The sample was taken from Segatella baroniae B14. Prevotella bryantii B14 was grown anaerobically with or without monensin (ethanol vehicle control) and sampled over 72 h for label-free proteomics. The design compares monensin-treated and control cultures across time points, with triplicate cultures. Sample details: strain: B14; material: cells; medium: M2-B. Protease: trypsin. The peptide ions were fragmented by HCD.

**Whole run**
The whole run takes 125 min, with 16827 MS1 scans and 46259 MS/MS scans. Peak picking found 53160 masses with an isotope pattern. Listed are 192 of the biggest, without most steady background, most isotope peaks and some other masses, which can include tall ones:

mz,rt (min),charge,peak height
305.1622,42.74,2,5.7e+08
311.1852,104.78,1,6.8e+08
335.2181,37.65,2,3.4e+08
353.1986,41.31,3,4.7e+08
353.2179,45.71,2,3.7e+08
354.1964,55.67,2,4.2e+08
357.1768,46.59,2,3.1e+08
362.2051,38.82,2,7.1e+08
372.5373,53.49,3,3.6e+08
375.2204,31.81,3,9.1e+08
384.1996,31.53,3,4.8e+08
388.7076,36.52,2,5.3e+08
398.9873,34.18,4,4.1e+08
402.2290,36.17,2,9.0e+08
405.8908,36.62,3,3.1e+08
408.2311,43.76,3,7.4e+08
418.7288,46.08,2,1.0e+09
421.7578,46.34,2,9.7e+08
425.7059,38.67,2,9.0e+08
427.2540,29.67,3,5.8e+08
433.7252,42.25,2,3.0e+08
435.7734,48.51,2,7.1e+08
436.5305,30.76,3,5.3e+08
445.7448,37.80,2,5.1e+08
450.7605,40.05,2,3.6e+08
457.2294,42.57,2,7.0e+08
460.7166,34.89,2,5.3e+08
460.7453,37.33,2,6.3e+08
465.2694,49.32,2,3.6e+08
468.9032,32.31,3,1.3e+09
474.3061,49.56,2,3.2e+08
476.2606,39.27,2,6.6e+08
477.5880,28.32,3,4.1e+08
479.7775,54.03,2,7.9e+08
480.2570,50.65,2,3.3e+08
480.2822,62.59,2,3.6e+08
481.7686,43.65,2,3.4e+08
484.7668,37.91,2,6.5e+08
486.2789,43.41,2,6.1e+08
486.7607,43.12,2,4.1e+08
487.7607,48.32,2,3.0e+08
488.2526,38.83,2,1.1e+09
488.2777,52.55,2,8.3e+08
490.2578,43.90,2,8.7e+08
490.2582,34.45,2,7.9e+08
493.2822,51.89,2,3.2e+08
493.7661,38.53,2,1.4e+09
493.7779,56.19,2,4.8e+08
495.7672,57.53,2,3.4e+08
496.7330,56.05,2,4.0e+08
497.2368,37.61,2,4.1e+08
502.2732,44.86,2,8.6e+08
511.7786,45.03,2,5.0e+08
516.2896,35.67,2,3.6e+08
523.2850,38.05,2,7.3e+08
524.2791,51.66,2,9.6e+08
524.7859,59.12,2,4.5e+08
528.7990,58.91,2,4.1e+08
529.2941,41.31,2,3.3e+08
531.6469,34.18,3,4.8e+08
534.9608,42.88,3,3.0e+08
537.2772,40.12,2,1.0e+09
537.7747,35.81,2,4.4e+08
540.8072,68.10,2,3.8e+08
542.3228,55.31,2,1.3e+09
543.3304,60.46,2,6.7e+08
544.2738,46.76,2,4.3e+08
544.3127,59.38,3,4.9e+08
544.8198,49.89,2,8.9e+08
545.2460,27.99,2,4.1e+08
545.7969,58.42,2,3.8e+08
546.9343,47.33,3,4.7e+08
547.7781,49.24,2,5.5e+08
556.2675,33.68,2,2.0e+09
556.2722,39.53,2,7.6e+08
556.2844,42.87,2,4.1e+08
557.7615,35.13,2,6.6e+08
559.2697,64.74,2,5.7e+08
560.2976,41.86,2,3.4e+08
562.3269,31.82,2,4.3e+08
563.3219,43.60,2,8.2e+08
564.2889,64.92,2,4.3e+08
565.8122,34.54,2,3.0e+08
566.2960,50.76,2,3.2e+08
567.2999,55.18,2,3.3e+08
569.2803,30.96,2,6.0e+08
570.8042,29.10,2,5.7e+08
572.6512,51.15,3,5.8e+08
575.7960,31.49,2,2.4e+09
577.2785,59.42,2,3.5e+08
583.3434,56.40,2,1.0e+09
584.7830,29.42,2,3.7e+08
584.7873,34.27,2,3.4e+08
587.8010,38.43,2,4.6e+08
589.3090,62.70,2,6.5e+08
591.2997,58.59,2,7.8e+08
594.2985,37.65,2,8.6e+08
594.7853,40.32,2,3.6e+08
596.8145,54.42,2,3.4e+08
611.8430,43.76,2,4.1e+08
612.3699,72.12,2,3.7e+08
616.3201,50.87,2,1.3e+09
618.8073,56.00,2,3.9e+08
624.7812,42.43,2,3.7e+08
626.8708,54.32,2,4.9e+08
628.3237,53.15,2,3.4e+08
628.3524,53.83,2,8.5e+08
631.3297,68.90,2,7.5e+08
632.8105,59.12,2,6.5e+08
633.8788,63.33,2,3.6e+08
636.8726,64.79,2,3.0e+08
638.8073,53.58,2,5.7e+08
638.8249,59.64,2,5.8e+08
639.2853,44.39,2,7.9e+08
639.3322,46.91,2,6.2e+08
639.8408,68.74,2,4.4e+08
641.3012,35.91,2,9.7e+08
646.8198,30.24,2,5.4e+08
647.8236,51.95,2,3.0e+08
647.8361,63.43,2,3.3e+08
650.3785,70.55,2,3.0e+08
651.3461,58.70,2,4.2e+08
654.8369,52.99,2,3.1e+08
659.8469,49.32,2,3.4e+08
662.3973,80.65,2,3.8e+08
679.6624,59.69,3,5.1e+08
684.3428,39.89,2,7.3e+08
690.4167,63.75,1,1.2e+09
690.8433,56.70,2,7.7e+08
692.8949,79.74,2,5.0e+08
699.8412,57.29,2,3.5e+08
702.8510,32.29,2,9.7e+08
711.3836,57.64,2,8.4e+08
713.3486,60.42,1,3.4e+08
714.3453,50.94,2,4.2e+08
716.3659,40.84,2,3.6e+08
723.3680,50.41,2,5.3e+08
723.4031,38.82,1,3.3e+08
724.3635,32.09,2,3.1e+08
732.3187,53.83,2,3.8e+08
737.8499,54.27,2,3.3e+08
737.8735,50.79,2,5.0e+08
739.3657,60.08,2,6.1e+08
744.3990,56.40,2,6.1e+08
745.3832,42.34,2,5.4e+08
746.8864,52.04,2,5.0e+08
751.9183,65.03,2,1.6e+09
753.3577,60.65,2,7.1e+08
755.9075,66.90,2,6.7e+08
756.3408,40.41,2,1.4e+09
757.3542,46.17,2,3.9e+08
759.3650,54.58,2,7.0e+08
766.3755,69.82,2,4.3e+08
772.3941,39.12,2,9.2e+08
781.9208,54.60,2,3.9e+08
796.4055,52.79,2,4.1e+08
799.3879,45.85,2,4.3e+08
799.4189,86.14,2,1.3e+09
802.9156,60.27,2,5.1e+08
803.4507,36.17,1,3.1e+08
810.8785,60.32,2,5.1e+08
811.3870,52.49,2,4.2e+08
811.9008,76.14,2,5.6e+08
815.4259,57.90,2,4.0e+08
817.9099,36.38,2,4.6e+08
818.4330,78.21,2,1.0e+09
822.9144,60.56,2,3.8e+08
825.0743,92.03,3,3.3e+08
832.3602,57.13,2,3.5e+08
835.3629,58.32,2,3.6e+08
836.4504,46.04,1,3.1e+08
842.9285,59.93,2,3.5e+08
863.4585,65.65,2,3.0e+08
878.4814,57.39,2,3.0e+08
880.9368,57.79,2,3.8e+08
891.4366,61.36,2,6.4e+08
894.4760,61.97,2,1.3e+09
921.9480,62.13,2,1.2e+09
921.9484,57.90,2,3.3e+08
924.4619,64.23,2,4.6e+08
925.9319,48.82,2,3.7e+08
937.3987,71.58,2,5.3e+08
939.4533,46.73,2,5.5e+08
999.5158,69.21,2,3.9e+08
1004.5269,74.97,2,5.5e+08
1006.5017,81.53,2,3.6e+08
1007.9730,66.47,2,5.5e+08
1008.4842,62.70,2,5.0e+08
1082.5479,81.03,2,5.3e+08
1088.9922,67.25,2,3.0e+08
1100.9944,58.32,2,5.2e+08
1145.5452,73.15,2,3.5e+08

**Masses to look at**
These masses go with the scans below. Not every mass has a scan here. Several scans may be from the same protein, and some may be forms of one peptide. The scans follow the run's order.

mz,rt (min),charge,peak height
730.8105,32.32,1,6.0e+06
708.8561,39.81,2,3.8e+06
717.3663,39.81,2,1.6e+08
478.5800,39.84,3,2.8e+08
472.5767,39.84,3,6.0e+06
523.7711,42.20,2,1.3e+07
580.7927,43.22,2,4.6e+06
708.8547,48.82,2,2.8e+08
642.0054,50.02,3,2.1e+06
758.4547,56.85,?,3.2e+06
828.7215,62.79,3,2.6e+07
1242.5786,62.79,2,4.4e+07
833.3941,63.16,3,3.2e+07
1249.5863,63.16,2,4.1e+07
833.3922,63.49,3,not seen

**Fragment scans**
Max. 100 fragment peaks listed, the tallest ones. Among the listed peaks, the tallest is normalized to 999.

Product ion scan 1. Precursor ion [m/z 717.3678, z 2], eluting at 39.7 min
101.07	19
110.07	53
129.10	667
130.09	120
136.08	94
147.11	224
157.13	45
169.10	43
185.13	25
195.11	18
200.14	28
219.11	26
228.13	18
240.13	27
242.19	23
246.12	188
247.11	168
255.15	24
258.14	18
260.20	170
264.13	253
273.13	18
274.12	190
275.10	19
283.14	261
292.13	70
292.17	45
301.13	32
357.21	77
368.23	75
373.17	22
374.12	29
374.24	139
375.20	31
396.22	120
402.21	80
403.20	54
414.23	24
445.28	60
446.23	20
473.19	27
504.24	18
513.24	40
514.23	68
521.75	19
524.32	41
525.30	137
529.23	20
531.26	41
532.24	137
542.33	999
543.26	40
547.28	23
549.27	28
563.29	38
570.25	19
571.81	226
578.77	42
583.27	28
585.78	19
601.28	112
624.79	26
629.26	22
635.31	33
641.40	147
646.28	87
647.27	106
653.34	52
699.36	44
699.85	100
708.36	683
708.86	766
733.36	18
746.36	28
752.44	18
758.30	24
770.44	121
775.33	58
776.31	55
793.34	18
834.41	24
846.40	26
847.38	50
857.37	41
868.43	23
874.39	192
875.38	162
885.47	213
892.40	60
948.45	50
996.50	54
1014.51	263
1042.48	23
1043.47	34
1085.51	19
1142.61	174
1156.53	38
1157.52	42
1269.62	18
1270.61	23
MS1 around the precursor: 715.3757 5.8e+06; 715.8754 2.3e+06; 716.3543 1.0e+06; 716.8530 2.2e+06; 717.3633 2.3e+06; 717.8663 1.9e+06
Matches: {"QYKEDEVPANLK": "99%"}
Explained peaks:
147.11 y(1)
260.20 y(2)
374.24 y(3)
445.28 y(4)
542.33 y(5)
641.40 y(6)
770.44 y(7)
885.47 y(8)
1014.51 y(9)
1142.61 y(10)
571.81 y(10)++
653.34 y(11)++
292.13 b(2)
549.27 b(4)
793.34 b(6)
892.40 b(7)
129.10 y(1)-H2O
130.09 y(1)-NH3
242.19 y(2)-H2O
357.21 y(3)-NH3
525.30 y(5)-NH3
996.50 y(9)-H2O
563.29 y(10)-NH3++
274.12 b(2)-H2O
402.21 b(3)-H2O
403.20 b(3)-NH3
531.26 b(4)-H2O
532.24 b(4)-NH3
646.28 b(5)-H2O
647.27 b(5)-NH3
775.33 b(6)-H2O
776.31 b(6)-NH3
874.39 b(7)-H2O
875.38 b(7)-NH3
1042.48 b(9)-H2O
1043.47 b(9)-NH3
521.75 b(9)-H2O++
1156.53 b(10)-H2O
1157.52 b(10)-NH3
578.77 b(10)-H2O++
1269.62 b(11)-H2O
1270.61 b(11)-NH3
635.31 b(11)-H2O++
101.07 a(1)
264.13 a(2)
708.36 precursor-H2O++
708.86 precursor-NH3++
169.10 internal PA
200.14 internal NL-CO
228.13 internal NL
240.13 internal KE-H2O
258.14 internal KE
283.14 internal PAN
292.17 internal YK
373.17 internal KED
374.12 internal EDE
396.22 internal PANL
473.19 internal EDEV
136.08 imm(Y)

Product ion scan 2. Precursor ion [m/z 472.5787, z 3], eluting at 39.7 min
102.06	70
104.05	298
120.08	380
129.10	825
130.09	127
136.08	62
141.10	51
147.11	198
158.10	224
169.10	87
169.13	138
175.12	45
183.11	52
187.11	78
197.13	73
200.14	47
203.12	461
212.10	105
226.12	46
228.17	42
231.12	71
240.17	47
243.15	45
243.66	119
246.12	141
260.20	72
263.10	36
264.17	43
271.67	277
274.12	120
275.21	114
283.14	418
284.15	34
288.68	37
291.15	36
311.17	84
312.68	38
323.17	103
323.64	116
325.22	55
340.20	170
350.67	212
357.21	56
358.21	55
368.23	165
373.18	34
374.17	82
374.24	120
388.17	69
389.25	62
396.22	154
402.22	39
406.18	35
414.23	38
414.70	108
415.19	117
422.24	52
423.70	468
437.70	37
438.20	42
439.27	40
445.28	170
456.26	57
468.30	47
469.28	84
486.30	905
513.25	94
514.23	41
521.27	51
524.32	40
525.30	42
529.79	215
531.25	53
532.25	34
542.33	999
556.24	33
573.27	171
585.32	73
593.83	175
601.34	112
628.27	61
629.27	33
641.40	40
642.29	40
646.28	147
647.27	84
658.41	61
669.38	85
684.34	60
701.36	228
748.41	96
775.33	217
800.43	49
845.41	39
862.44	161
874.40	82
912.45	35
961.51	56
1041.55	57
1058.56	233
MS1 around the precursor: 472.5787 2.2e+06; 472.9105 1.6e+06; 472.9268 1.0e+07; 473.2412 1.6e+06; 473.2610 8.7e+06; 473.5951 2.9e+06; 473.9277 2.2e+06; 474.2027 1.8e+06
Relative to scan 1, this peptide measures about 18.01 Da lighter. Recurring here: scan 1's y(1), y(2), y(3), y(4), y(5) and y(6). Shifted by that mass: that scan's b(4) to 531.25, b(6) to 775.33, b(7) to 874.40.
Matches: {"QYKE(-18.01)DEVPANLK": "75%", "QYKED(-18.01)EVPANLK": "10%", "anything else": "15%"}
The site of the modification is ambiguous.
Explained peaks for the leading candidate:
147.11 y(1)
260.20 y(2)
374.24 y(3)
445.28 y(4)
542.33 y(5)
271.67 y(5)++
641.40 y(6)
531.25 b(4)
646.28 b(5)
323.64 b(5)++
775.33 b(6)
388.17 b(6)++
874.40 b(7)
437.70 b(7)++
129.10 y(1)-H2O
130.09 y(1)-NH3
357.21 y(3)-NH3
525.30 y(5)-NH3
274.12 b(2)-H2O
402.22 b(3)-H2O
513.25 b(4)-H2O
514.23 b(4)-NH3
628.27 b(5)-H2O
283.14 internal PAN
396.22 internal PANL
102.06 imm(E)
136.08 imm(Y)

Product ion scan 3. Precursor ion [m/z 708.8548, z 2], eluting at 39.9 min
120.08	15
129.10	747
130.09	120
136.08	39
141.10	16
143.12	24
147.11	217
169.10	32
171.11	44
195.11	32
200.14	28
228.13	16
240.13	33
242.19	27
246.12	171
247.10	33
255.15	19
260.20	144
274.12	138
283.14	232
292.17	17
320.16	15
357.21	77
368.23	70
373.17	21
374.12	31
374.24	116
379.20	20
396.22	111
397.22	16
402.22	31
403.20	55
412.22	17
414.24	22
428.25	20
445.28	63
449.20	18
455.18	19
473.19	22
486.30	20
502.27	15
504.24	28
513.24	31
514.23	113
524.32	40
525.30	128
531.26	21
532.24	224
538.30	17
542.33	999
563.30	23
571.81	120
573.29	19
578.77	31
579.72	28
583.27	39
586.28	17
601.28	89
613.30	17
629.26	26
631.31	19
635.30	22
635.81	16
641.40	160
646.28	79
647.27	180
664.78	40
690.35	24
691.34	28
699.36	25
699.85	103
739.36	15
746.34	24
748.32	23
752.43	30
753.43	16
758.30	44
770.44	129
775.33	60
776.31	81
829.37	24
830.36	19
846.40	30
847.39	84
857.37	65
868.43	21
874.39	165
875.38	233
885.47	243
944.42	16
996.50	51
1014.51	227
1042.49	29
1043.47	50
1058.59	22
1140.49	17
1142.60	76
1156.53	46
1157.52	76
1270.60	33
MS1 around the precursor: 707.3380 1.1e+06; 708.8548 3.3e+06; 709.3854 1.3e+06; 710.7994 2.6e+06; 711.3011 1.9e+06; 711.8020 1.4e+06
Against scan 1, this peptide measures about 17.03 Da lighter. The peaks in common include that scan's y(4), y(5), y(6), y(7), y(8), y(9), y(10) and y(10)++. Shifted by that mass: scan 1's b(4) to 532.24, b(6) to 776.31, b(7) to 875.38.
Matches: {"(-17.03)-QYKEDEVPANLK": "99%"}
Explained peaks:
147.11 y(1)
260.20 y(2)
374.24 y(3)
445.28 y(4)
542.33 y(5)
641.40 y(6)
770.44 y(7)
885.47 y(8)
1014.51 y(9)
1142.60 y(10)
571.81 y(10)++
403.20 b(3)
532.24 b(4)
647.27 b(5)
776.31 b(6)
875.38 b(7)
1043.47 b(9)
1157.52 b(10)
1270.60 b(11)
129.10 y(1)-H2O
130.09 y(1)-NH3
242.19 y(2)-H2O
357.21 y(3)-NH3
428.25 y(4)-NH3
525.30 y(5)-NH3
752.43 y(7)-H2O
996.50 y(9)-H2O
514.23 b(4)-H2O
629.26 b(5)-H2O
758.30 b(6)-H2O
857.37 b(7)-H2O
1140.49 b(10)-NH3
504.24 a(4)
748.32 a(6)
847.39 a(7)
699.85 precursor-H2O++
141.10 internal PA-CO
169.10 internal PA
200.14 internal NL-CO
228.13 internal NL
283.14 internal PAN
292.17 internal YK
373.17 internal KED
374.12 internal EDE
396.22 internal PANL
473.19 internal EDEV
136.08 imm(Y)

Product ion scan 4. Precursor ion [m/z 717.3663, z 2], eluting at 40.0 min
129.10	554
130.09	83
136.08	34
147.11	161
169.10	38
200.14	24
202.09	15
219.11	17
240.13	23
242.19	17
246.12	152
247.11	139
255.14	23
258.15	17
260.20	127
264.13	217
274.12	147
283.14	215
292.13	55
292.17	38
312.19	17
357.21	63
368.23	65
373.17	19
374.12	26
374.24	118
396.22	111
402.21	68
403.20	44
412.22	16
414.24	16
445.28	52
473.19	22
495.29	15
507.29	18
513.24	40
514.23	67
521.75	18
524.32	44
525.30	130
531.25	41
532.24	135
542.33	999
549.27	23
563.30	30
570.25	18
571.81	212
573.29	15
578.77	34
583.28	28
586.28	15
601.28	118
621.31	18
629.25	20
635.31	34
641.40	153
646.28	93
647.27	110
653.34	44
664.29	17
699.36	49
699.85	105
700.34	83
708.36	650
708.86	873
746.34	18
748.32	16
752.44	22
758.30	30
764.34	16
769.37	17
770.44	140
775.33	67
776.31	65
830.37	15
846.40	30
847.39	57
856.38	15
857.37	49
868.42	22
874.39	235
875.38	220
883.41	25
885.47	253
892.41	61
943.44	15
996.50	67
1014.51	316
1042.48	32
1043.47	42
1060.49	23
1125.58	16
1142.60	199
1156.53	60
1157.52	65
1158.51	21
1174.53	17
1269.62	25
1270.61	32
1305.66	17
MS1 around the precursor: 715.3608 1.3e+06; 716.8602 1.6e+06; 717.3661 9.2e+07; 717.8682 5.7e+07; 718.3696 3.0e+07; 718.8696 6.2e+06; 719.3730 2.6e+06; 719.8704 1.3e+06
The same precursor as scan 1 and at about the same time. Recurring here: that scan's y(5), y(6), y(7), y(8), y(9), y(10), y(10)++ and y(11)++.
Matches: {"QYKEDEVPANLK": "99%"}
Explained peaks:
147.11 y(1)
260.20 y(2)
374.24 y(3)
445.28 y(4)
542.33 y(5)
641.40 y(6)
770.44 y(7)
885.47 y(8)
1014.51 y(9)
1142.60 y(10)
571.81 y(10)++
1305.66 y(11)
653.34 y(11)++
292.13 b(2)
549.27 b(4)
664.29 b(5)
892.41 b(7)
1060.49 b(9)
1174.53 b(10)
129.10 y(1)-H2O
130.09 y(1)-NH3
242.19 y(2)-H2O
357.21 y(3)-NH3
525.30 y(5)-NH3
752.44 y(7)-H2O
996.50 y(9)-H2O
1125.58 y(10)-NH3
563.30 y(10)-NH3++
274.12 b(2)-H2O
402.21 b(3)-H2O
403.20 b(3)-NH3
531.25 b(4)-H2O
532.24 b(4)-NH3
646.28 b(5)-H2O
647.27 b(5)-NH3
775.33 b(6)-H2O
776.31 b(6)-NH3
874.39 b(7)-H2O
875.38 b(7)-NH3
1042.48 b(9)-H2O
1043.47 b(9)-NH3
521.75 b(9)-H2O++
1156.53 b(10)-H2O
578.77 b(10)-H2O++
1269.62 b(11)-H2O
635.31 b(11)-H2O++
264.13 a(2)
708.36 precursor-H2O++
708.86 precursor-NH3++
169.10 internal PA
240.13 internal KE-H2O
258.15 internal KE
283.14 internal PAN
292.17 internal YK
373.17 internal KED
374.12 internal EDE
396.22 internal PANL
473.19 internal EDEV
136.08 imm(Y)
1157.52 b(10)-H2O isotope

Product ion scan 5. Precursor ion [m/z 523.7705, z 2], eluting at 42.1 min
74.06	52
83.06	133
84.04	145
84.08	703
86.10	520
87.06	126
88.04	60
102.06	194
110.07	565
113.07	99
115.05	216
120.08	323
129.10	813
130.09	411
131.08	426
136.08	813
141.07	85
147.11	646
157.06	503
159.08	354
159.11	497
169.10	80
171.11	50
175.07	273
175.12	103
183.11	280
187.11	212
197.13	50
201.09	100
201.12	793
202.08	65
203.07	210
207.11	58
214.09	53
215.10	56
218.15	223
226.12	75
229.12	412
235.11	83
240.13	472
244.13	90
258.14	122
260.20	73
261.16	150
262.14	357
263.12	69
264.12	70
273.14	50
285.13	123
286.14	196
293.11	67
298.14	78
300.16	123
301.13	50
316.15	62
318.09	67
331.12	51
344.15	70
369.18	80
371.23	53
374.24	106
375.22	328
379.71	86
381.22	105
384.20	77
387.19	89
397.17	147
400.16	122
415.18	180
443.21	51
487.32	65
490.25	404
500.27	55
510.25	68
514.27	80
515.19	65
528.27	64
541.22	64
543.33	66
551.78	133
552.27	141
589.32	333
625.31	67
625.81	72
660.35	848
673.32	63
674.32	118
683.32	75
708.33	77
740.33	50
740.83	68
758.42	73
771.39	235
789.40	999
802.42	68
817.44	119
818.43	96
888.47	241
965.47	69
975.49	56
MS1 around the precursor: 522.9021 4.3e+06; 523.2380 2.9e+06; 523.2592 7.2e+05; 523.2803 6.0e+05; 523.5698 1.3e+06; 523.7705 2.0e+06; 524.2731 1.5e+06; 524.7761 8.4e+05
Matches: {"ASVEAVDIDK": "99%"}
Explained peaks:
147.11 y(1)
262.14 y(2)
375.22 y(3)
490.25 y(4)
589.32 y(5)
660.35 y(6)
789.40 y(7)
888.47 y(8)
975.49 y(9)
159.08 b(2)
258.14 b(3)
387.19 b(4)
129.10 y(1)-H2O
130.09 y(1)-NH3
244.13 y(2)-H2O
771.39 y(7)-H2O
141.07 b(2)-H2O
240.13 b(3)-H2O
369.18 b(4)-H2O
131.08 a(2)
286.14 internal AVD
298.14 internal SVE-H2O
300.16 internal VEA
316.15 internal SVE
344.15 internal DID
415.18 internal EAVD
443.21 internal VDID
84.04 imm(E-H2O)
84.08 imm(K-NH3)
86.10 imm(L/I)
88.04 imm(D)
102.06 imm(E)

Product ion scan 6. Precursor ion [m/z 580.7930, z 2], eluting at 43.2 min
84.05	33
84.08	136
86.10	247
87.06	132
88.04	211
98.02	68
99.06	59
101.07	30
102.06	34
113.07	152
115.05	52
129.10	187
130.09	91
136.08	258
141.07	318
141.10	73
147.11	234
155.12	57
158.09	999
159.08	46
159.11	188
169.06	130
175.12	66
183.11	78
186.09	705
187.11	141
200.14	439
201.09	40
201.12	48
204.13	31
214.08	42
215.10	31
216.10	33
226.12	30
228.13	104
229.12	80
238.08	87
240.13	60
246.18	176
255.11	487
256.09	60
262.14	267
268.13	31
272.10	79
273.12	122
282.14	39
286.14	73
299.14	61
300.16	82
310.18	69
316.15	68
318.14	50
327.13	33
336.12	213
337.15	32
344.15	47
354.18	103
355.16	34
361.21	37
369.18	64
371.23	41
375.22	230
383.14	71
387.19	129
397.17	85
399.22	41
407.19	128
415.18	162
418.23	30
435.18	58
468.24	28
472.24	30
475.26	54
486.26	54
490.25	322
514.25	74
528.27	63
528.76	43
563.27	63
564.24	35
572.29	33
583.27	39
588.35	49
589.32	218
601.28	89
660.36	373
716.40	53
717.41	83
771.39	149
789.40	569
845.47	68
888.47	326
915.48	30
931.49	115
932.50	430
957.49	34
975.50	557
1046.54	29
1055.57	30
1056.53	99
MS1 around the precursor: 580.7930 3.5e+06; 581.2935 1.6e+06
Against scan 5, the neutral mass is about 114.05 Da heavier. Recurring here: that scan's y(2), y(3), y(4), y(5), y(6), y(7), y(8) and y(9). Shifted by that mass: that scan's b(2) to 273.12 (b(3) here).
Matches: {"NASVEAVDIDK": "99%"}
Explained peaks:
147.11 y(1)
262.14 y(2)
375.22 y(3)
490.25 y(4)
589.32 y(5)
660.36 y(6)
789.40 y(7)
888.47 y(8)
975.50 y(9)
1046.54 y(10)
186.09 b(2)
273.12 b(3)
129.10 y(1)-H2O
130.09 y(1)-NH3
472.24 y(4)-H2O
771.39 y(7)-H2O
957.49 y(9)-H2O
169.06 b(2)-NH3
255.11 b(3)-H2O
354.18 b(4)-H2O
355.16 b(4)-NH3
87.06 a(1)
158.09 a(2)
141.07 internal AS-H2O
159.08 internal AS
159.11 internal SV-CO
187.11 internal SV
201.09 internal EA
201.12 internal VE-CO
215.10 internal VD
229.12 internal VE
282.14 internal VEA-H2O
286.14 internal AVD
300.16 internal VEA
316.15 internal SVE
344.15 internal DID
387.19 internal ASVE
399.22 internal VEAV
415.18 internal EAVD
84.05 imm(E-H2O)
84.08 imm(K-NH3)
86.10 imm(L/I)
88.04 imm(D)
102.06 imm(E)

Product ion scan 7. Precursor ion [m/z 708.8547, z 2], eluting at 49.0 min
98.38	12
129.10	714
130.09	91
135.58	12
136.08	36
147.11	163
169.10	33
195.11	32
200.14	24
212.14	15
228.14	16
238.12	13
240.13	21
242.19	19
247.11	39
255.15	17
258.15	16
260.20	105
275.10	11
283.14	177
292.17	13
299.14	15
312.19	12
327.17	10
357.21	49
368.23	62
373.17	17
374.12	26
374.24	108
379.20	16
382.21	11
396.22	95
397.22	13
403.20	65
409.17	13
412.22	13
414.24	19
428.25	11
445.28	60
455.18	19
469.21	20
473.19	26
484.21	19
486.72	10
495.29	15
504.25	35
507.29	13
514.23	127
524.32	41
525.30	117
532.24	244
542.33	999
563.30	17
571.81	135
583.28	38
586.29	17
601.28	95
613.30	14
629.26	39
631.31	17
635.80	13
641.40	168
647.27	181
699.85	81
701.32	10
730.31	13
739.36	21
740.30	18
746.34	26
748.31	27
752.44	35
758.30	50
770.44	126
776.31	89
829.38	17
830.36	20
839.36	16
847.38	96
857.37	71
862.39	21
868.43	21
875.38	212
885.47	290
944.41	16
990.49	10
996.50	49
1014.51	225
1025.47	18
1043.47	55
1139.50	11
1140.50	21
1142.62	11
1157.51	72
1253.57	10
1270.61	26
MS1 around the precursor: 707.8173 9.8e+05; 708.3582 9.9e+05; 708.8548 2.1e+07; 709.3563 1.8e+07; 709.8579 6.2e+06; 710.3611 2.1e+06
The same precursor as scan 3, but 9 min later. Recurring here: that scan's y(3), y(4), y(5), y(6), y(7), y(8), y(9) and y(10)++.
Matches: {"(-17.03)-QYKEDEVPANLK": "99%"}
Explained peaks:
147.11 y(1)
260.20 y(2)
374.24 y(3)
445.28 y(4)
542.33 y(5)
641.40 y(6)
770.44 y(7)
885.47 y(8)
1014.51 y(9)
571.81 y(10)++
275.10 b(2)
403.20 b(3)
532.24 b(4)
647.27 b(5)
776.31 b(6)
875.38 b(7)
486.72 b(8)++
1043.47 b(9)
1157.51 b(10)
1270.61 b(11)
635.80 b(11)++
129.10 y(1)-H2O
130.09 y(1)-NH3
242.19 y(2)-H2O
357.21 y(3)-NH3
428.25 y(4)-NH3
525.30 y(5)-NH3
996.50 y(9)-H2O
563.30 y(10)-NH3++
514.23 b(4)-H2O
629.26 b(5)-H2O
758.30 b(6)-H2O
857.37 b(7)-H2O
1139.50 b(10)-H2O
1140.50 b(10)-NH3
1253.57 b(11)-NH3
247.11 a(2)
504.25 a(4)
748.31 a(6)
847.38 a(7)
699.85 precursor-H2O++
169.10 internal PA
200.14 internal NL-CO
228.14 internal NL
240.13 internal KE-H2O
258.15 internal KE
283.14 internal PAN
292.17 internal YK
373.17 internal KED
374.12 internal EDE
382.21 internal VPAN
396.22 internal PANL
473.19 internal EDEV
136.08 imm(Y)

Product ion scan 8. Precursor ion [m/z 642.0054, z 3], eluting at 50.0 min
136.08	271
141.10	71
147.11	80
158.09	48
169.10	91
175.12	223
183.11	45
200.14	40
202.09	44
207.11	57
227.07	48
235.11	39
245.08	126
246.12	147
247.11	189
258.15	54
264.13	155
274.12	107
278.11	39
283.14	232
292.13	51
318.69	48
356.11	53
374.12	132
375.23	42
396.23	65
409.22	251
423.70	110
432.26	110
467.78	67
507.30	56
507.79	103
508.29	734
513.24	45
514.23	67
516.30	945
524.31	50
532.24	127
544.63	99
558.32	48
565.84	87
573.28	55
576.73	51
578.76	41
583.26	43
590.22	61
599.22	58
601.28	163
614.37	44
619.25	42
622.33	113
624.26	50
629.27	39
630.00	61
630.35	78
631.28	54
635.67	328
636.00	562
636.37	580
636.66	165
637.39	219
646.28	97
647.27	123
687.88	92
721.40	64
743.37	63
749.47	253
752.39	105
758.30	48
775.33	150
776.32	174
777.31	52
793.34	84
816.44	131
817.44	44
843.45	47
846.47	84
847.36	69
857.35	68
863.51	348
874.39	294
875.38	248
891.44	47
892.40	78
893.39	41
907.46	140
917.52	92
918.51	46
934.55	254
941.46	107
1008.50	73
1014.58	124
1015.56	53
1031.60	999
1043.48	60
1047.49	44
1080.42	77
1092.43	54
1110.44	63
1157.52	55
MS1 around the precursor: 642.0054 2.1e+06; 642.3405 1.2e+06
Matches: {"QYKEDEVPANLKVYAR selected as M+1": "99%"}
Explained peaks:
175.12 y(1)
409.22 y(3)
508.29 y(4)
318.69 y(5)++
749.47 y(6)
375.23 y(6)++
863.51 y(7)
432.26 y(7)++
934.55 y(8)
467.78 y(8)++
1031.60 y(9)
516.30 y(9)++
565.84 y(10)++
687.88 y(12)++
752.39 y(13)++
816.44 y(14)++
544.63 y(14)+++
292.13 b(2)
793.34 b(6)
892.40 b(7)
158.09 y(1)-NH3
917.52 y(8)-NH3
1014.58 y(9)-NH3
507.79 y(9)-NH3++
274.12 b(2)-H2O
532.24 b(4)-NH3
646.28 b(5)-H2O
647.27 b(5)-NH3
775.33 b(6)-H2O
776.32 b(6)-NH3
874.39 b(7)-H2O
875.38 b(7)-NH3
1043.48 b(9)-NH3
1157.52 b(10)-NH3
578.76 b(10)-H2O++
264.13 a(2)
635.67 precursor-H2O+++
636.00 precursor-NH3+++
141.10 internal PA-CO
169.10 internal PA
207.11 internal YA-CO
227.07 internal ED-H2O
235.11 internal YA
245.08 internal ED
258.15 internal KE
283.14 internal PAN
374.12 internal EDE
396.23 internal PANL
136.08 imm(Y)

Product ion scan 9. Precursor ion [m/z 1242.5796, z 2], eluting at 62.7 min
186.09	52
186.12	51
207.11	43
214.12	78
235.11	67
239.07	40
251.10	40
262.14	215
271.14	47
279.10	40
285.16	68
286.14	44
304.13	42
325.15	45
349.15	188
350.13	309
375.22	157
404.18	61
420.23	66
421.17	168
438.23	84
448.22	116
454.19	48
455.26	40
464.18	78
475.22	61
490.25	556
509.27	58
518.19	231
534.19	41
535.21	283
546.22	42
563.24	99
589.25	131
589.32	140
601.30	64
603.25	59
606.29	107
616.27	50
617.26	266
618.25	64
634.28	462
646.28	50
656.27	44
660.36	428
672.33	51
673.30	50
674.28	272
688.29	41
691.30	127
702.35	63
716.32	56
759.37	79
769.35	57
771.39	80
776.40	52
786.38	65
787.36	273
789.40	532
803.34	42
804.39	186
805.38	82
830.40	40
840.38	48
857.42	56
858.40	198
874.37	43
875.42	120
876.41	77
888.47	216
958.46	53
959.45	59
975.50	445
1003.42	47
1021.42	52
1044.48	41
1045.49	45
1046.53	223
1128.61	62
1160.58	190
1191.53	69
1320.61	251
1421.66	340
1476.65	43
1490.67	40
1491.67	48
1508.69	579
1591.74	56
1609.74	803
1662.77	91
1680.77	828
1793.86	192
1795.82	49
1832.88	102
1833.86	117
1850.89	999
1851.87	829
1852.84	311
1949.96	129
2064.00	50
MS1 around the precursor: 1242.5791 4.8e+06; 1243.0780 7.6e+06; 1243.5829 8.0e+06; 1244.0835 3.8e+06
Relative to scan 6, the neutral mass is about 1323.57 Da heavier. Shared peaks include that scan's y(3), y(4), y(5), y(6), y(7), y(8), y(9) and y(10).
Matches: {"ADYANVGLATSTC(+57.02)NASVEAVDIDK": "99%"}
Explained peaks:
262.14 y(2)
375.22 y(3)
490.25 y(4)
589.32 y(5)
660.36 y(6)
789.40 y(7)
888.47 y(8)
975.50 y(9)
1046.53 y(10)
1160.58 y(11)
1320.61 y(12)
1421.66 y(13)
1508.69 y(14)
1609.74 y(15)
1680.77 y(16)
1793.86 y(17)
1850.89 y(18)
1949.96 y(19)
2064.00 y(20)
350.13 b(3)
421.17 b(4)
535.21 b(5)
634.28 b(6)
691.30 b(7)
804.39 b(8)
875.42 b(9)
771.39 y(7)-H2O
1490.67 y(14)-H2O
1591.74 y(15)-H2O
1662.77 y(16)-H2O
1832.88 y(18)-H2O
1833.86 y(18)-NH3
518.19 b(5)-NH3
616.27 b(6)-H2O
617.26 b(6)-NH3
673.30 b(7)-H2O
674.28 b(7)-NH3
786.38 b(8)-H2O
787.36 b(8)-NH3
857.42 b(9)-H2O
858.40 b(9)-NH3
958.46 b(10)-H2O
959.45 b(10)-NH3
1045.49 b(11)-H2O
606.29 a(6)
776.40 a(8)
186.09 internal AN
186.12 internal NV-CO
207.11 internal YA-CO
214.12 internal NV
235.11 internal YA
251.10 internal DY-CO
271.14 internal NVG
279.10 internal DY
285.16 internal ANV
286.14 internal AVD
349.15 internal YAN
448.22 internal YANV
464.18 internal DYAN
1491.67 y(14)-H2O isotope

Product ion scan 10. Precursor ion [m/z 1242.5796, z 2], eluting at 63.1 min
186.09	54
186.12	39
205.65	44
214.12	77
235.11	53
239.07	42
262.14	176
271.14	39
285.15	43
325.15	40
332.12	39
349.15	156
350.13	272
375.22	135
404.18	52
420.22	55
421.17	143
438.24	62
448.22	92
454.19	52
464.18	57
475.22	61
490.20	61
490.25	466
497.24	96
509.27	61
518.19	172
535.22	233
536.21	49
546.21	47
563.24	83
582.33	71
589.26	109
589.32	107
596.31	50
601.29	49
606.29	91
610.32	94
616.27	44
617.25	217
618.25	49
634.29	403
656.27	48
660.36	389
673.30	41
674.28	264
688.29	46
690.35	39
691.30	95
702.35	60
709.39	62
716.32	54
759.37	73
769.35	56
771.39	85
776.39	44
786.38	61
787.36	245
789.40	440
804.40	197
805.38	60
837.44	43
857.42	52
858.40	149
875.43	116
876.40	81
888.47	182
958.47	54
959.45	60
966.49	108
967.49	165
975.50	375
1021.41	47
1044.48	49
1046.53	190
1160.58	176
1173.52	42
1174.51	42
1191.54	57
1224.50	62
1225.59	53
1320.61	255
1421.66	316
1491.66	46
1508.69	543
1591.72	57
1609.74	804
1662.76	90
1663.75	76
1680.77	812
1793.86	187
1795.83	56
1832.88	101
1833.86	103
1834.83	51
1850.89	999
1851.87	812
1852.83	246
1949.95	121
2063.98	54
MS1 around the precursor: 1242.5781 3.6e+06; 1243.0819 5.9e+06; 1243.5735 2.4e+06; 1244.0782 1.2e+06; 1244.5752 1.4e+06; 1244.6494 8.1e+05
Same precursor as scan 9 and at about the same time. The peaks in common include scan 9's y(13), y(14), y(15), y(16), y(17), y(18), y(19) and y(20).
Matches: {"ADYANVGLATSTC(+57.02)NASVEAVDIDK": "99%"}
Explained peaks:
262.14 y(2)
375.22 y(3)
490.25 y(4)
589.32 y(5)
660.36 y(6)
789.40 y(7)
888.47 y(8)
975.50 y(9)
1046.53 y(10)
1160.58 y(11)
1320.61 y(12)
1421.66 y(13)
1508.69 y(14)
1609.74 y(15)
805.38 y(15)++
1680.77 y(16)
1793.86 y(17)
1850.89 y(18)
1949.95 y(19)
2063.98 y(20)
350.13 b(3)
421.17 b(4)
535.22 b(5)
634.29 b(6)
691.30 b(7)
804.40 b(8)
875.43 b(9)
771.39 y(7)-H2O
1591.72 y(15)-H2O
1662.76 y(16)-H2O
1663.75 y(16)-NH3
1832.88 y(18)-H2O
1833.86 y(18)-NH3
332.12 b(3)-H2O
518.19 b(5)-NH3
616.27 b(6)-H2O
617.25 b(6)-NH3
673.30 b(7)-H2O
674.28 b(7)-NH3
786.38 b(8)-H2O
787.36 b(8)-NH3
857.42 b(9)-H2O
858.40 b(9)-NH3
958.47 b(10)-H2O
959.45 b(10)-NH3
1491.66 b(15)-H2O
606.29 a(6)
776.39 a(8)
186.09 internal AN
186.12 internal NV-CO
214.12 internal NV
235.11 internal YA
271.14 internal NVG
285.15 internal ANV
349.15 internal YAN
448.22 internal YANV
464.18 internal DYAN

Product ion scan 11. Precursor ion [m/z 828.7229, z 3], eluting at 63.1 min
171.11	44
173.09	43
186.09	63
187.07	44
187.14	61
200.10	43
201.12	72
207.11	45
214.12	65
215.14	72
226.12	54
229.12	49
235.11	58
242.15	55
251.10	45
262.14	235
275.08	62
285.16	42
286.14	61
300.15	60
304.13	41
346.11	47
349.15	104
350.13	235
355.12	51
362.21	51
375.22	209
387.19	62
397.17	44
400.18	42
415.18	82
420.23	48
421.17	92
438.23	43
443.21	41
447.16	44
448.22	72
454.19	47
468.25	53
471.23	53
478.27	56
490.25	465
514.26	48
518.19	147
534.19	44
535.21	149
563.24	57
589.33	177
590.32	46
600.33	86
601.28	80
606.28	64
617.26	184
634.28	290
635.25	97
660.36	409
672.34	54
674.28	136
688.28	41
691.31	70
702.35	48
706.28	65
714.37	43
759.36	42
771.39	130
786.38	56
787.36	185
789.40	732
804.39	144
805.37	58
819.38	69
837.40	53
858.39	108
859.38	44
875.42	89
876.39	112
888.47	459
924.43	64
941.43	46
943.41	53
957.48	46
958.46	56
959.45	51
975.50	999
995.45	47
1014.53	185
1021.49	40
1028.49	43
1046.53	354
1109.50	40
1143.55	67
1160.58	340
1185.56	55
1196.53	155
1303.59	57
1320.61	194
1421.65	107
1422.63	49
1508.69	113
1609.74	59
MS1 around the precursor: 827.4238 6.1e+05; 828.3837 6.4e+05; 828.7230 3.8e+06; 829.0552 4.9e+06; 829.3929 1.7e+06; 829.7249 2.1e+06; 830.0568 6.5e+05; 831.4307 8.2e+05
Same neutral mass as scan 9, in a different charge state and at about the same time. The peaks in common include that scan's y(8), y(9), y(10), y(11), y(12), y(13), y(14) and y(15).
Matches: {"ADYANVGLATSTC(+57.02)NASVEAVDIDK": "99%"}
Explained peaks:
262.14 y(2)
375.22 y(3)
490.25 y(4)
660.36 y(6)
789.40 y(7)
888.47 y(8)
975.50 y(9)
1046.53 y(10)
1160.58 y(11)
1320.61 y(12)
1421.65 y(13)
1508.69 y(14)
1609.74 y(15)
805.37 y(15)++
187.07 b(2)
350.13 b(3)
421.17 b(4)
535.21 b(5)
634.28 b(6)
691.31 b(7)
804.39 b(8)
875.42 b(9)
771.39 y(7)-H2O
957.48 y(9)-H2O
1143.55 y(11)-NH3
1303.59 y(12)-NH3
518.19 b(5)-NH3
617.26 b(6)-NH3
674.28 b(7)-NH3
786.38 b(8)-H2O
787.36 b(8)-NH3
858.39 b(9)-NH3
958.46 b(10)-H2O
959.45 b(10)-NH3
606.28 a(6)
171.11 internal GL
173.09 internal AT
186.09 internal AN
201.12 internal VE-CO
207.11 internal YA-CO
214.12 internal NV
229.12 internal VE
235.11 internal YA
242.15 internal GLA
275.08 internal C(+57.02)N
285.16 internal ANV
286.14 internal AVD
300.15 internal VEA
349.15 internal YAN
387.19 internal ASVE
415.18 internal EAVD
443.21 internal VDID
447.16 internal TC(+57.02)NA
448.22 internal YANV

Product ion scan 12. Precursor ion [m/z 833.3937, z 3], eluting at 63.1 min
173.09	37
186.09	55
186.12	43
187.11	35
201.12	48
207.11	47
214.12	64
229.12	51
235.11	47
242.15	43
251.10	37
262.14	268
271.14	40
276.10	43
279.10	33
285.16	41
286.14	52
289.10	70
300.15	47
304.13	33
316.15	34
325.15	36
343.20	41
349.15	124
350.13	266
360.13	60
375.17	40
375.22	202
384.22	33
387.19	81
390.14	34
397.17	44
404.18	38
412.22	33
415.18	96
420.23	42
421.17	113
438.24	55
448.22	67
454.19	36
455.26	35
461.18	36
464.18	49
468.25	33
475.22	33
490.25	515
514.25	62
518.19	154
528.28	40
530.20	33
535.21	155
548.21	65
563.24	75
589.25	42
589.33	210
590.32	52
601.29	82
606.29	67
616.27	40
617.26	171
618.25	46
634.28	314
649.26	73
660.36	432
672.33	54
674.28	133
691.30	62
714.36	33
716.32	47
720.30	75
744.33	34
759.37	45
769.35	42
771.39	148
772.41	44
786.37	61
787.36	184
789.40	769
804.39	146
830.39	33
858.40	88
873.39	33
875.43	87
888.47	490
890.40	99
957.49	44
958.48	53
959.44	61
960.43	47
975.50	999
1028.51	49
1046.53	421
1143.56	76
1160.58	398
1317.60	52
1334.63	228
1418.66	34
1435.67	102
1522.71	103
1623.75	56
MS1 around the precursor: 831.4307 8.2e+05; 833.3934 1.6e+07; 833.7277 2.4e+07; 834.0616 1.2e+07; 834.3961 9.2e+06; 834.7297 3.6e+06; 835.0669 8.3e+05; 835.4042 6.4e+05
Relative to scan 11, the neutral mass is about 14.01 Da heavier. The peaks in common include scan 11's y(3), y(4), y(6), y(7), y(8), y(9), y(10) and y(11). Moved by the same mass: that scan's y(12) to 1334.63, y(13) to 1435.67, y(14) to 1522.71, y(15) to 1623.75.
Matches: {"ADYANVGLATSTC(+71.04)NASVEAVDIDK": "90%"}
Explained peaks:
262.14 y(2)
375.22 y(3)
490.25 y(4)
660.36 y(6)
789.40 y(7)
888.47 y(8)
975.50 y(9)
1046.53 y(10)
1160.58 y(11)
1334.63 y(12)
1435.67 y(13)
1522.71 y(14)
1623.75 y(15)
350.13 b(3)
421.17 b(4)
535.21 b(5)
634.28 b(6)
691.30 b(7)
804.39 b(8)
875.43 b(9)
771.39 y(7)-H2O
957.49 y(9)-H2O
1143.56 y(11)-NH3
1317.60 y(12)-NH3
518.19 b(5)-NH3
616.27 b(6)-H2O
617.26 b(6)-NH3
674.28 b(7)-NH3
786.37 b(8)-H2O
787.36 b(8)-NH3
858.40 b(9)-NH3
959.44 b(10)-NH3
606.29 a(6)
173.09 internal AT
186.09 internal AN
186.12 internal NV-CO
187.11 internal SV
201.12 internal VE-CO
207.11 internal YA-CO
214.12 internal NV
229.12 internal VE
235.11 internal YA
242.15 internal GLA
251.10 internal DY-CO
271.14 internal NVG
276.10 internal TC(+71.04)
279.10 internal DY
285.16 internal ANV
286.14 internal AVD
289.10 internal C(+71.04)N
300.15 internal VEA
316.15 internal SVE
349.15 internal YAN
360.13 internal C(+71.04)NA
384.22 internal NVGL
387.19 internal ASVE
390.14 internal TC(+71.04)N
415.18 internal EAVD
448.22 internal YANV
464.18 internal DYAN

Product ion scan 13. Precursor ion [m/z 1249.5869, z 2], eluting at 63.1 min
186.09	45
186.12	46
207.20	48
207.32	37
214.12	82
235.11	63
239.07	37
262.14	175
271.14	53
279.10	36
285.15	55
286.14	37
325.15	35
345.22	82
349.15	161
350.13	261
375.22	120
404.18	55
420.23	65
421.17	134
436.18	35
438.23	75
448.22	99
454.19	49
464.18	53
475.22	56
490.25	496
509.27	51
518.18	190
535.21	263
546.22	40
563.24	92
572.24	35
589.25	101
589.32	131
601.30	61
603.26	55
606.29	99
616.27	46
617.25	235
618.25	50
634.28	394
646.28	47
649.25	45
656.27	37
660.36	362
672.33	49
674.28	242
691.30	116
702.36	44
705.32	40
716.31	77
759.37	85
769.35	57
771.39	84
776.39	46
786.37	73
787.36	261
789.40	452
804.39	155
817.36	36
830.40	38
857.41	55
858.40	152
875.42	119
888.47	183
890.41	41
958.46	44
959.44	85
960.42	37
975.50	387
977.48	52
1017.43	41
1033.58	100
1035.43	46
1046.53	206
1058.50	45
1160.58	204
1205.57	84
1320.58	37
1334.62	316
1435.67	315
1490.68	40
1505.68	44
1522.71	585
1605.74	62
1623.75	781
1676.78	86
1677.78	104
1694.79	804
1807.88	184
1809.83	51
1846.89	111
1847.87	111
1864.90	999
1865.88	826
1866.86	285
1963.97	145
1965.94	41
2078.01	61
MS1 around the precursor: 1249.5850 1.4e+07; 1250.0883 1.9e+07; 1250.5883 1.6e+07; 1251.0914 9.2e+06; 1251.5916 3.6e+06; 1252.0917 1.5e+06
The same neutral mass as scan 12, in a different charge state and at about the same time. Recurring here: that scan's y(8), y(9), y(10), y(11), y(12), y(13), y(14) and y(15).
Matches: {"ADYANVGLATSTC(+71.04)NASVEAVDIDK": "90%"}
Explained peaks:
262.14 y(2)
375.22 y(3)
490.25 y(4)
589.32 y(5)
660.36 y(6)
789.40 y(7)
888.47 y(8)
975.50 y(9)
1046.53 y(10)
1160.58 y(11)
1334.62 y(12)
1435.67 y(13)
1522.71 y(14)
1623.75 y(15)
1694.79 y(16)
1807.88 y(17)
1864.90 y(18)
1963.97 y(19)
2078.01 y(20)
350.13 b(3)
421.17 b(4)
535.21 b(5)
634.28 b(6)
691.30 b(7)
804.39 b(8)
875.42 b(9)
771.39 y(7)-H2O
1605.74 y(15)-H2O
1676.78 y(16)-H2O
1677.78 y(16)-NH3
1846.89 y(18)-H2O
1847.87 y(18)-NH3
1205.57 y(23)-NH3++
518.18 b(5)-NH3
616.27 b(6)-H2O
617.25 b(6)-NH3
674.28 b(7)-NH3
786.37 b(8)-H2O
787.36 b(8)-NH3
857.41 b(9)-H2O
858.40 b(9)-NH3
958.46 b(10)-H2O
959.44 b(10)-NH3
1320.58 b(13)-H2O
606.29 a(6)
776.39 a(8)
186.09 internal AN
186.12 internal NV-CO
214.12 internal NV
235.11 internal YA
271.14 internal NVG
279.10 internal DY
285.15 internal ANV
286.14 internal AVD
349.15 internal YAN
448.22 internal YANV
464.18 internal DYAN

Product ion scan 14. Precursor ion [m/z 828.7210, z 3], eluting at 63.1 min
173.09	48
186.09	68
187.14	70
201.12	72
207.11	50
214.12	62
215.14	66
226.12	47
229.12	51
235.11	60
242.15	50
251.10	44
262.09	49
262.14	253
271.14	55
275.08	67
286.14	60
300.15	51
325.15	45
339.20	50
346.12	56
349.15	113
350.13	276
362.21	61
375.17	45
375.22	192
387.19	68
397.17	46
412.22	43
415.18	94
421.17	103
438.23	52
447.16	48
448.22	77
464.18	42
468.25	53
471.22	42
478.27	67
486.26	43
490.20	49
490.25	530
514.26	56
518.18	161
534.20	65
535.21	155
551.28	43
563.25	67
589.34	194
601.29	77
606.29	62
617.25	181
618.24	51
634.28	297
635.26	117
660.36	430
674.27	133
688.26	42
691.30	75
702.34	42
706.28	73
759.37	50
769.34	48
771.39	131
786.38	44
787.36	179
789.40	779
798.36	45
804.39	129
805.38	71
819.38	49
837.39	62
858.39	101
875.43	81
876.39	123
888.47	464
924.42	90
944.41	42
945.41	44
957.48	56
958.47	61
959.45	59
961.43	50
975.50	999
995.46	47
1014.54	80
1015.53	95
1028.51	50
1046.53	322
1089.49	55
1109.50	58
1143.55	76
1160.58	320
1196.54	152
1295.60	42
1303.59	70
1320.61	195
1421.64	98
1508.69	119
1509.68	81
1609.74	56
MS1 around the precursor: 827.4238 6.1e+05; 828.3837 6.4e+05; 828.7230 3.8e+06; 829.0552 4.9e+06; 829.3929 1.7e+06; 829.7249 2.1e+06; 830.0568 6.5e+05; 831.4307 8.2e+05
The same neutral mass as scan 9, at another charge and at about the same time. Recurring here: that scan's y(8), y(9), y(10), y(11), y(12), y(13), y(14) and y(15).
Matches: {"ADYANVGLATSTC(+57.02)NASVEAVDIDK": "99%"}
Explained peaks:
262.14 y(2)
375.22 y(3)
490.25 y(4)
660.36 y(6)
789.40 y(7)
888.47 y(8)
975.50 y(9)
1046.53 y(10)
1160.58 y(11)
1320.61 y(12)
1421.64 y(13)
1508.69 y(14)
1609.74 y(15)
805.38 y(15)++
350.13 b(3)
421.17 b(4)
535.21 b(5)
634.28 b(6)
691.30 b(7)
804.39 b(8)
875.43 b(9)
1509.68 b(15)
771.39 y(7)-H2O
957.48 y(9)-H2O
1143.55 y(11)-NH3
1303.59 y(12)-NH3
702.34 y(13)-H2O++
518.18 b(5)-NH3
617.25 b(6)-NH3
674.27 b(7)-NH3
786.38 b(8)-H2O
787.36 b(8)-NH3
858.39 b(9)-NH3
958.47 b(10)-H2O
959.45 b(10)-NH3
606.29 a(6)
173.09 internal AT
186.09 internal AN
201.12 internal VE-CO
207.11 internal YA-CO
214.12 internal NV
229.12 internal VE
235.11 internal YA
242.15 internal GLA
262.09 internal TC(+57.02)
271.14 internal NVG
275.08 internal C(+57.02)N
286.14 internal AVD
300.15 internal VEA
346.12 internal C(+57.02)NA
349.15 internal YAN
387.19 internal ASVE
415.18 internal EAVD
448.22 internal YANV
464.18 internal DYAN

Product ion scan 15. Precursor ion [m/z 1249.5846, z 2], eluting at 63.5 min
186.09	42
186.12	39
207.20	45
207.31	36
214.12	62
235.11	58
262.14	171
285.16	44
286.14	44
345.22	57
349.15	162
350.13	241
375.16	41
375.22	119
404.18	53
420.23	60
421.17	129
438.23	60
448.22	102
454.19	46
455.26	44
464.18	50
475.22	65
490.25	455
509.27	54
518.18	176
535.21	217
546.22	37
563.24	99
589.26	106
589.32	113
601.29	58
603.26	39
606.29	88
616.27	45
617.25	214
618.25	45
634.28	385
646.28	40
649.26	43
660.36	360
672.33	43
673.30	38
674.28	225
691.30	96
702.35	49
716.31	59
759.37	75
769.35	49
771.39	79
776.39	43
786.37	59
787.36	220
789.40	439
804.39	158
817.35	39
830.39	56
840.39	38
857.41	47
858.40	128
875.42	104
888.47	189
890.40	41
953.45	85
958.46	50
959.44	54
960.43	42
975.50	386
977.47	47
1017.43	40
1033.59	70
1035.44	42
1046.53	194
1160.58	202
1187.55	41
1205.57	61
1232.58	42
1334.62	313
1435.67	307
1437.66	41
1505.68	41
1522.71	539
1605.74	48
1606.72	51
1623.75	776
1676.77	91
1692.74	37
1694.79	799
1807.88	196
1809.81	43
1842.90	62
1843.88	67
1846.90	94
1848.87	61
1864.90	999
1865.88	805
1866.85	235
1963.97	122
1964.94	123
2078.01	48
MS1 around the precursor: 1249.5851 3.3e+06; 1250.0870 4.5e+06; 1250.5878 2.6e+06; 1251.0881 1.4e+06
Same precursor as scan 13 and at about the same time. Shared peaks include that scan's y(13), y(14), y(15), y(16), y(17), y(18), y(19) and y(20).
Matches: {"ADYANVGLATSTC(+71.04)NASVEAVDIDK": "90%"}
Explained peaks:
262.14 y(2)
375.22 y(3)
490.25 y(4)
589.32 y(5)
660.36 y(6)
789.40 y(7)
888.47 y(8)
975.50 y(9)
1046.53 y(10)
1160.58 y(11)
1334.62 y(12)
1435.67 y(13)
1522.71 y(14)
1623.75 y(15)
1694.79 y(16)
1807.88 y(17)
1864.90 y(18)
1963.97 y(19)
2078.01 y(20)
350.13 b(3)
421.17 b(4)
535.21 b(5)
634.28 b(6)
691.30 b(7)
804.39 b(8)
875.42 b(9)
771.39 y(7)-H2O
1605.74 y(15)-H2O
1606.72 y(15)-NH3
1676.77 y(16)-H2O
518.18 b(5)-NH3
616.27 b(6)-H2O
617.25 b(6)-NH3
673.30 b(7)-H2O
674.28 b(7)-NH3
786.37 b(8)-H2O
787.36 b(8)-NH3
857.41 b(9)-H2O
858.40 b(9)-NH3
958.46 b(10)-H2O
959.44 b(10)-NH3
1692.74 b(17)-NH3
606.29 a(6)
776.39 a(8)
186.09 internal AN
186.12 internal NV-CO
214.12 internal NV
235.11 internal YA
285.16 internal ANV
286.14 internal AVD
349.15 internal YAN
448.22 internal YANV
464.18 internal DYAN

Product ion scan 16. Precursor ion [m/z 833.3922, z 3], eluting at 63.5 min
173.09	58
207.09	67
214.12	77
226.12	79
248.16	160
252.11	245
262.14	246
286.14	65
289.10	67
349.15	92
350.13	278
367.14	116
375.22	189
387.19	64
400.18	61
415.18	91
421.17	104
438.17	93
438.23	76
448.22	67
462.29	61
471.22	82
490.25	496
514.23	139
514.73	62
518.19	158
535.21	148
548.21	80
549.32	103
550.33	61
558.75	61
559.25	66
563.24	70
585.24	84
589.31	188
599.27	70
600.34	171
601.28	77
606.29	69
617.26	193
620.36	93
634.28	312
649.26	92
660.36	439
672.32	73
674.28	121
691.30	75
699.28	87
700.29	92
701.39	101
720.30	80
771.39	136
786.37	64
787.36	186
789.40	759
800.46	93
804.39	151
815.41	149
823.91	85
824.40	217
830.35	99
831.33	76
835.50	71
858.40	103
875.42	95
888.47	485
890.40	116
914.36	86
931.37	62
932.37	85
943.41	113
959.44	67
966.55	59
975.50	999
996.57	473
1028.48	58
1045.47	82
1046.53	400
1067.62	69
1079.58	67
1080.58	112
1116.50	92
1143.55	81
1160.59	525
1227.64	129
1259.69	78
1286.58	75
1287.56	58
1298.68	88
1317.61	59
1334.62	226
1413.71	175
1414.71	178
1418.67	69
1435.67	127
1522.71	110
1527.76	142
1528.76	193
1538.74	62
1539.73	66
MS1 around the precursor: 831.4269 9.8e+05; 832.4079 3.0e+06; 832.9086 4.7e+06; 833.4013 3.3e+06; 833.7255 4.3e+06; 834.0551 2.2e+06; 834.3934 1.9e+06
The same neutral mass as scan 15, at another charge and at about the same time. Shared peaks include scan 15's y(7), y(8), y(9), y(10), y(11), y(12), y(13) and y(14).
Matches: {"ADYANVGLATSTC(+71.04)NASVEAVDIDK": "90%"}
Explained peaks:
262.14 y(2)
375.22 y(3)
490.25 y(4)
589.31 y(5)
660.36 y(6)
789.40 y(7)
888.47 y(8)
975.50 y(9)
1046.53 y(10)
1160.59 y(11)
1334.62 y(12)
1435.67 y(13)
1522.71 y(14)
350.13 b(3)
421.17 b(4)
535.21 b(5)
634.28 b(6)
691.30 b(7)
804.39 b(8)
875.42 b(9)
771.39 y(7)-H2O
1143.55 y(11)-NH3
1317.61 y(12)-NH3
518.19 b(5)-NH3
617.26 b(6)-NH3
674.28 b(7)-NH3
787.36 b(8)-NH3
858.40 b(9)-NH3
959.44 b(10)-NH3
606.29 a(6)
173.09 internal AT
214.12 internal NV
286.14 internal AVD
289.10 internal C(+71.04)N
349.15 internal YAN
387.19 internal ASVE
415.18 internal EAVD
448.22 internal YANV

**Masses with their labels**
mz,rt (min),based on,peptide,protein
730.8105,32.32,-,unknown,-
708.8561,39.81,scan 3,(-17.03)-QYKEDEVPANLK,Outer membrane protein (D8DXY1)
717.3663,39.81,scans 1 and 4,QYKEDEVPANLK,Outer membrane protein (D8DXY1)
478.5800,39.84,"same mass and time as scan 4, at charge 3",QYKEDEVPANLK,Outer membrane protein (D8DXY1)
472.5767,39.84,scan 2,QYKE(-18.01)DEVPANLK (site uncertain),Outer membrane protein (D8DXY1)
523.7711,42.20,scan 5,ASVEAVDIDK,Outer membrane protein (D8DXY1)
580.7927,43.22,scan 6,NASVEAVDIDK,Outer membrane protein (D8DXY1)
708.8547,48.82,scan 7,(-17.03)-QYKEDEVPANLK,Outer membrane protein (D8DXY1)
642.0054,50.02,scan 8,QYKEDEVPANLKVYAR selected as M+1,Outer membrane protein (D8DXY1)
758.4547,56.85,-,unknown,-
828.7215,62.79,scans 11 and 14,ADYANVGLATSTC(+57.02)NASVEAVDIDK,Outer membrane protein (D8DXY1)
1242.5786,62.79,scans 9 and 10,ADYANVGLATSTC(+57.02)NASVEAVDIDK,Outer membrane protein (D8DXY1)
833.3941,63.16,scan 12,ADYANVGLATSTC(+71.04)NASVEAVDIDK,Outer membrane protein (D8DXY1)
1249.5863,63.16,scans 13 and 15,ADYANVGLATSTC(+71.04)NASVEAVDIDK,Outer membrane protein (D8DXY1)
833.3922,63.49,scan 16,ADYANVGLATSTC(+71.04)NASVEAVDIDK,Outer membrane protein (D8DXY1)

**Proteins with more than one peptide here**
- Scans 1, 2, 3, 4, 5, 6, 7, 8, 9, 10, 11, 12, 13, 14, 15 and 16: 5 peptides of Outer membrane protein (PBR_0330, D8DXY1, Segatella baroniae). These scans cover residues 101-124 and 131-146 of its 402 residues.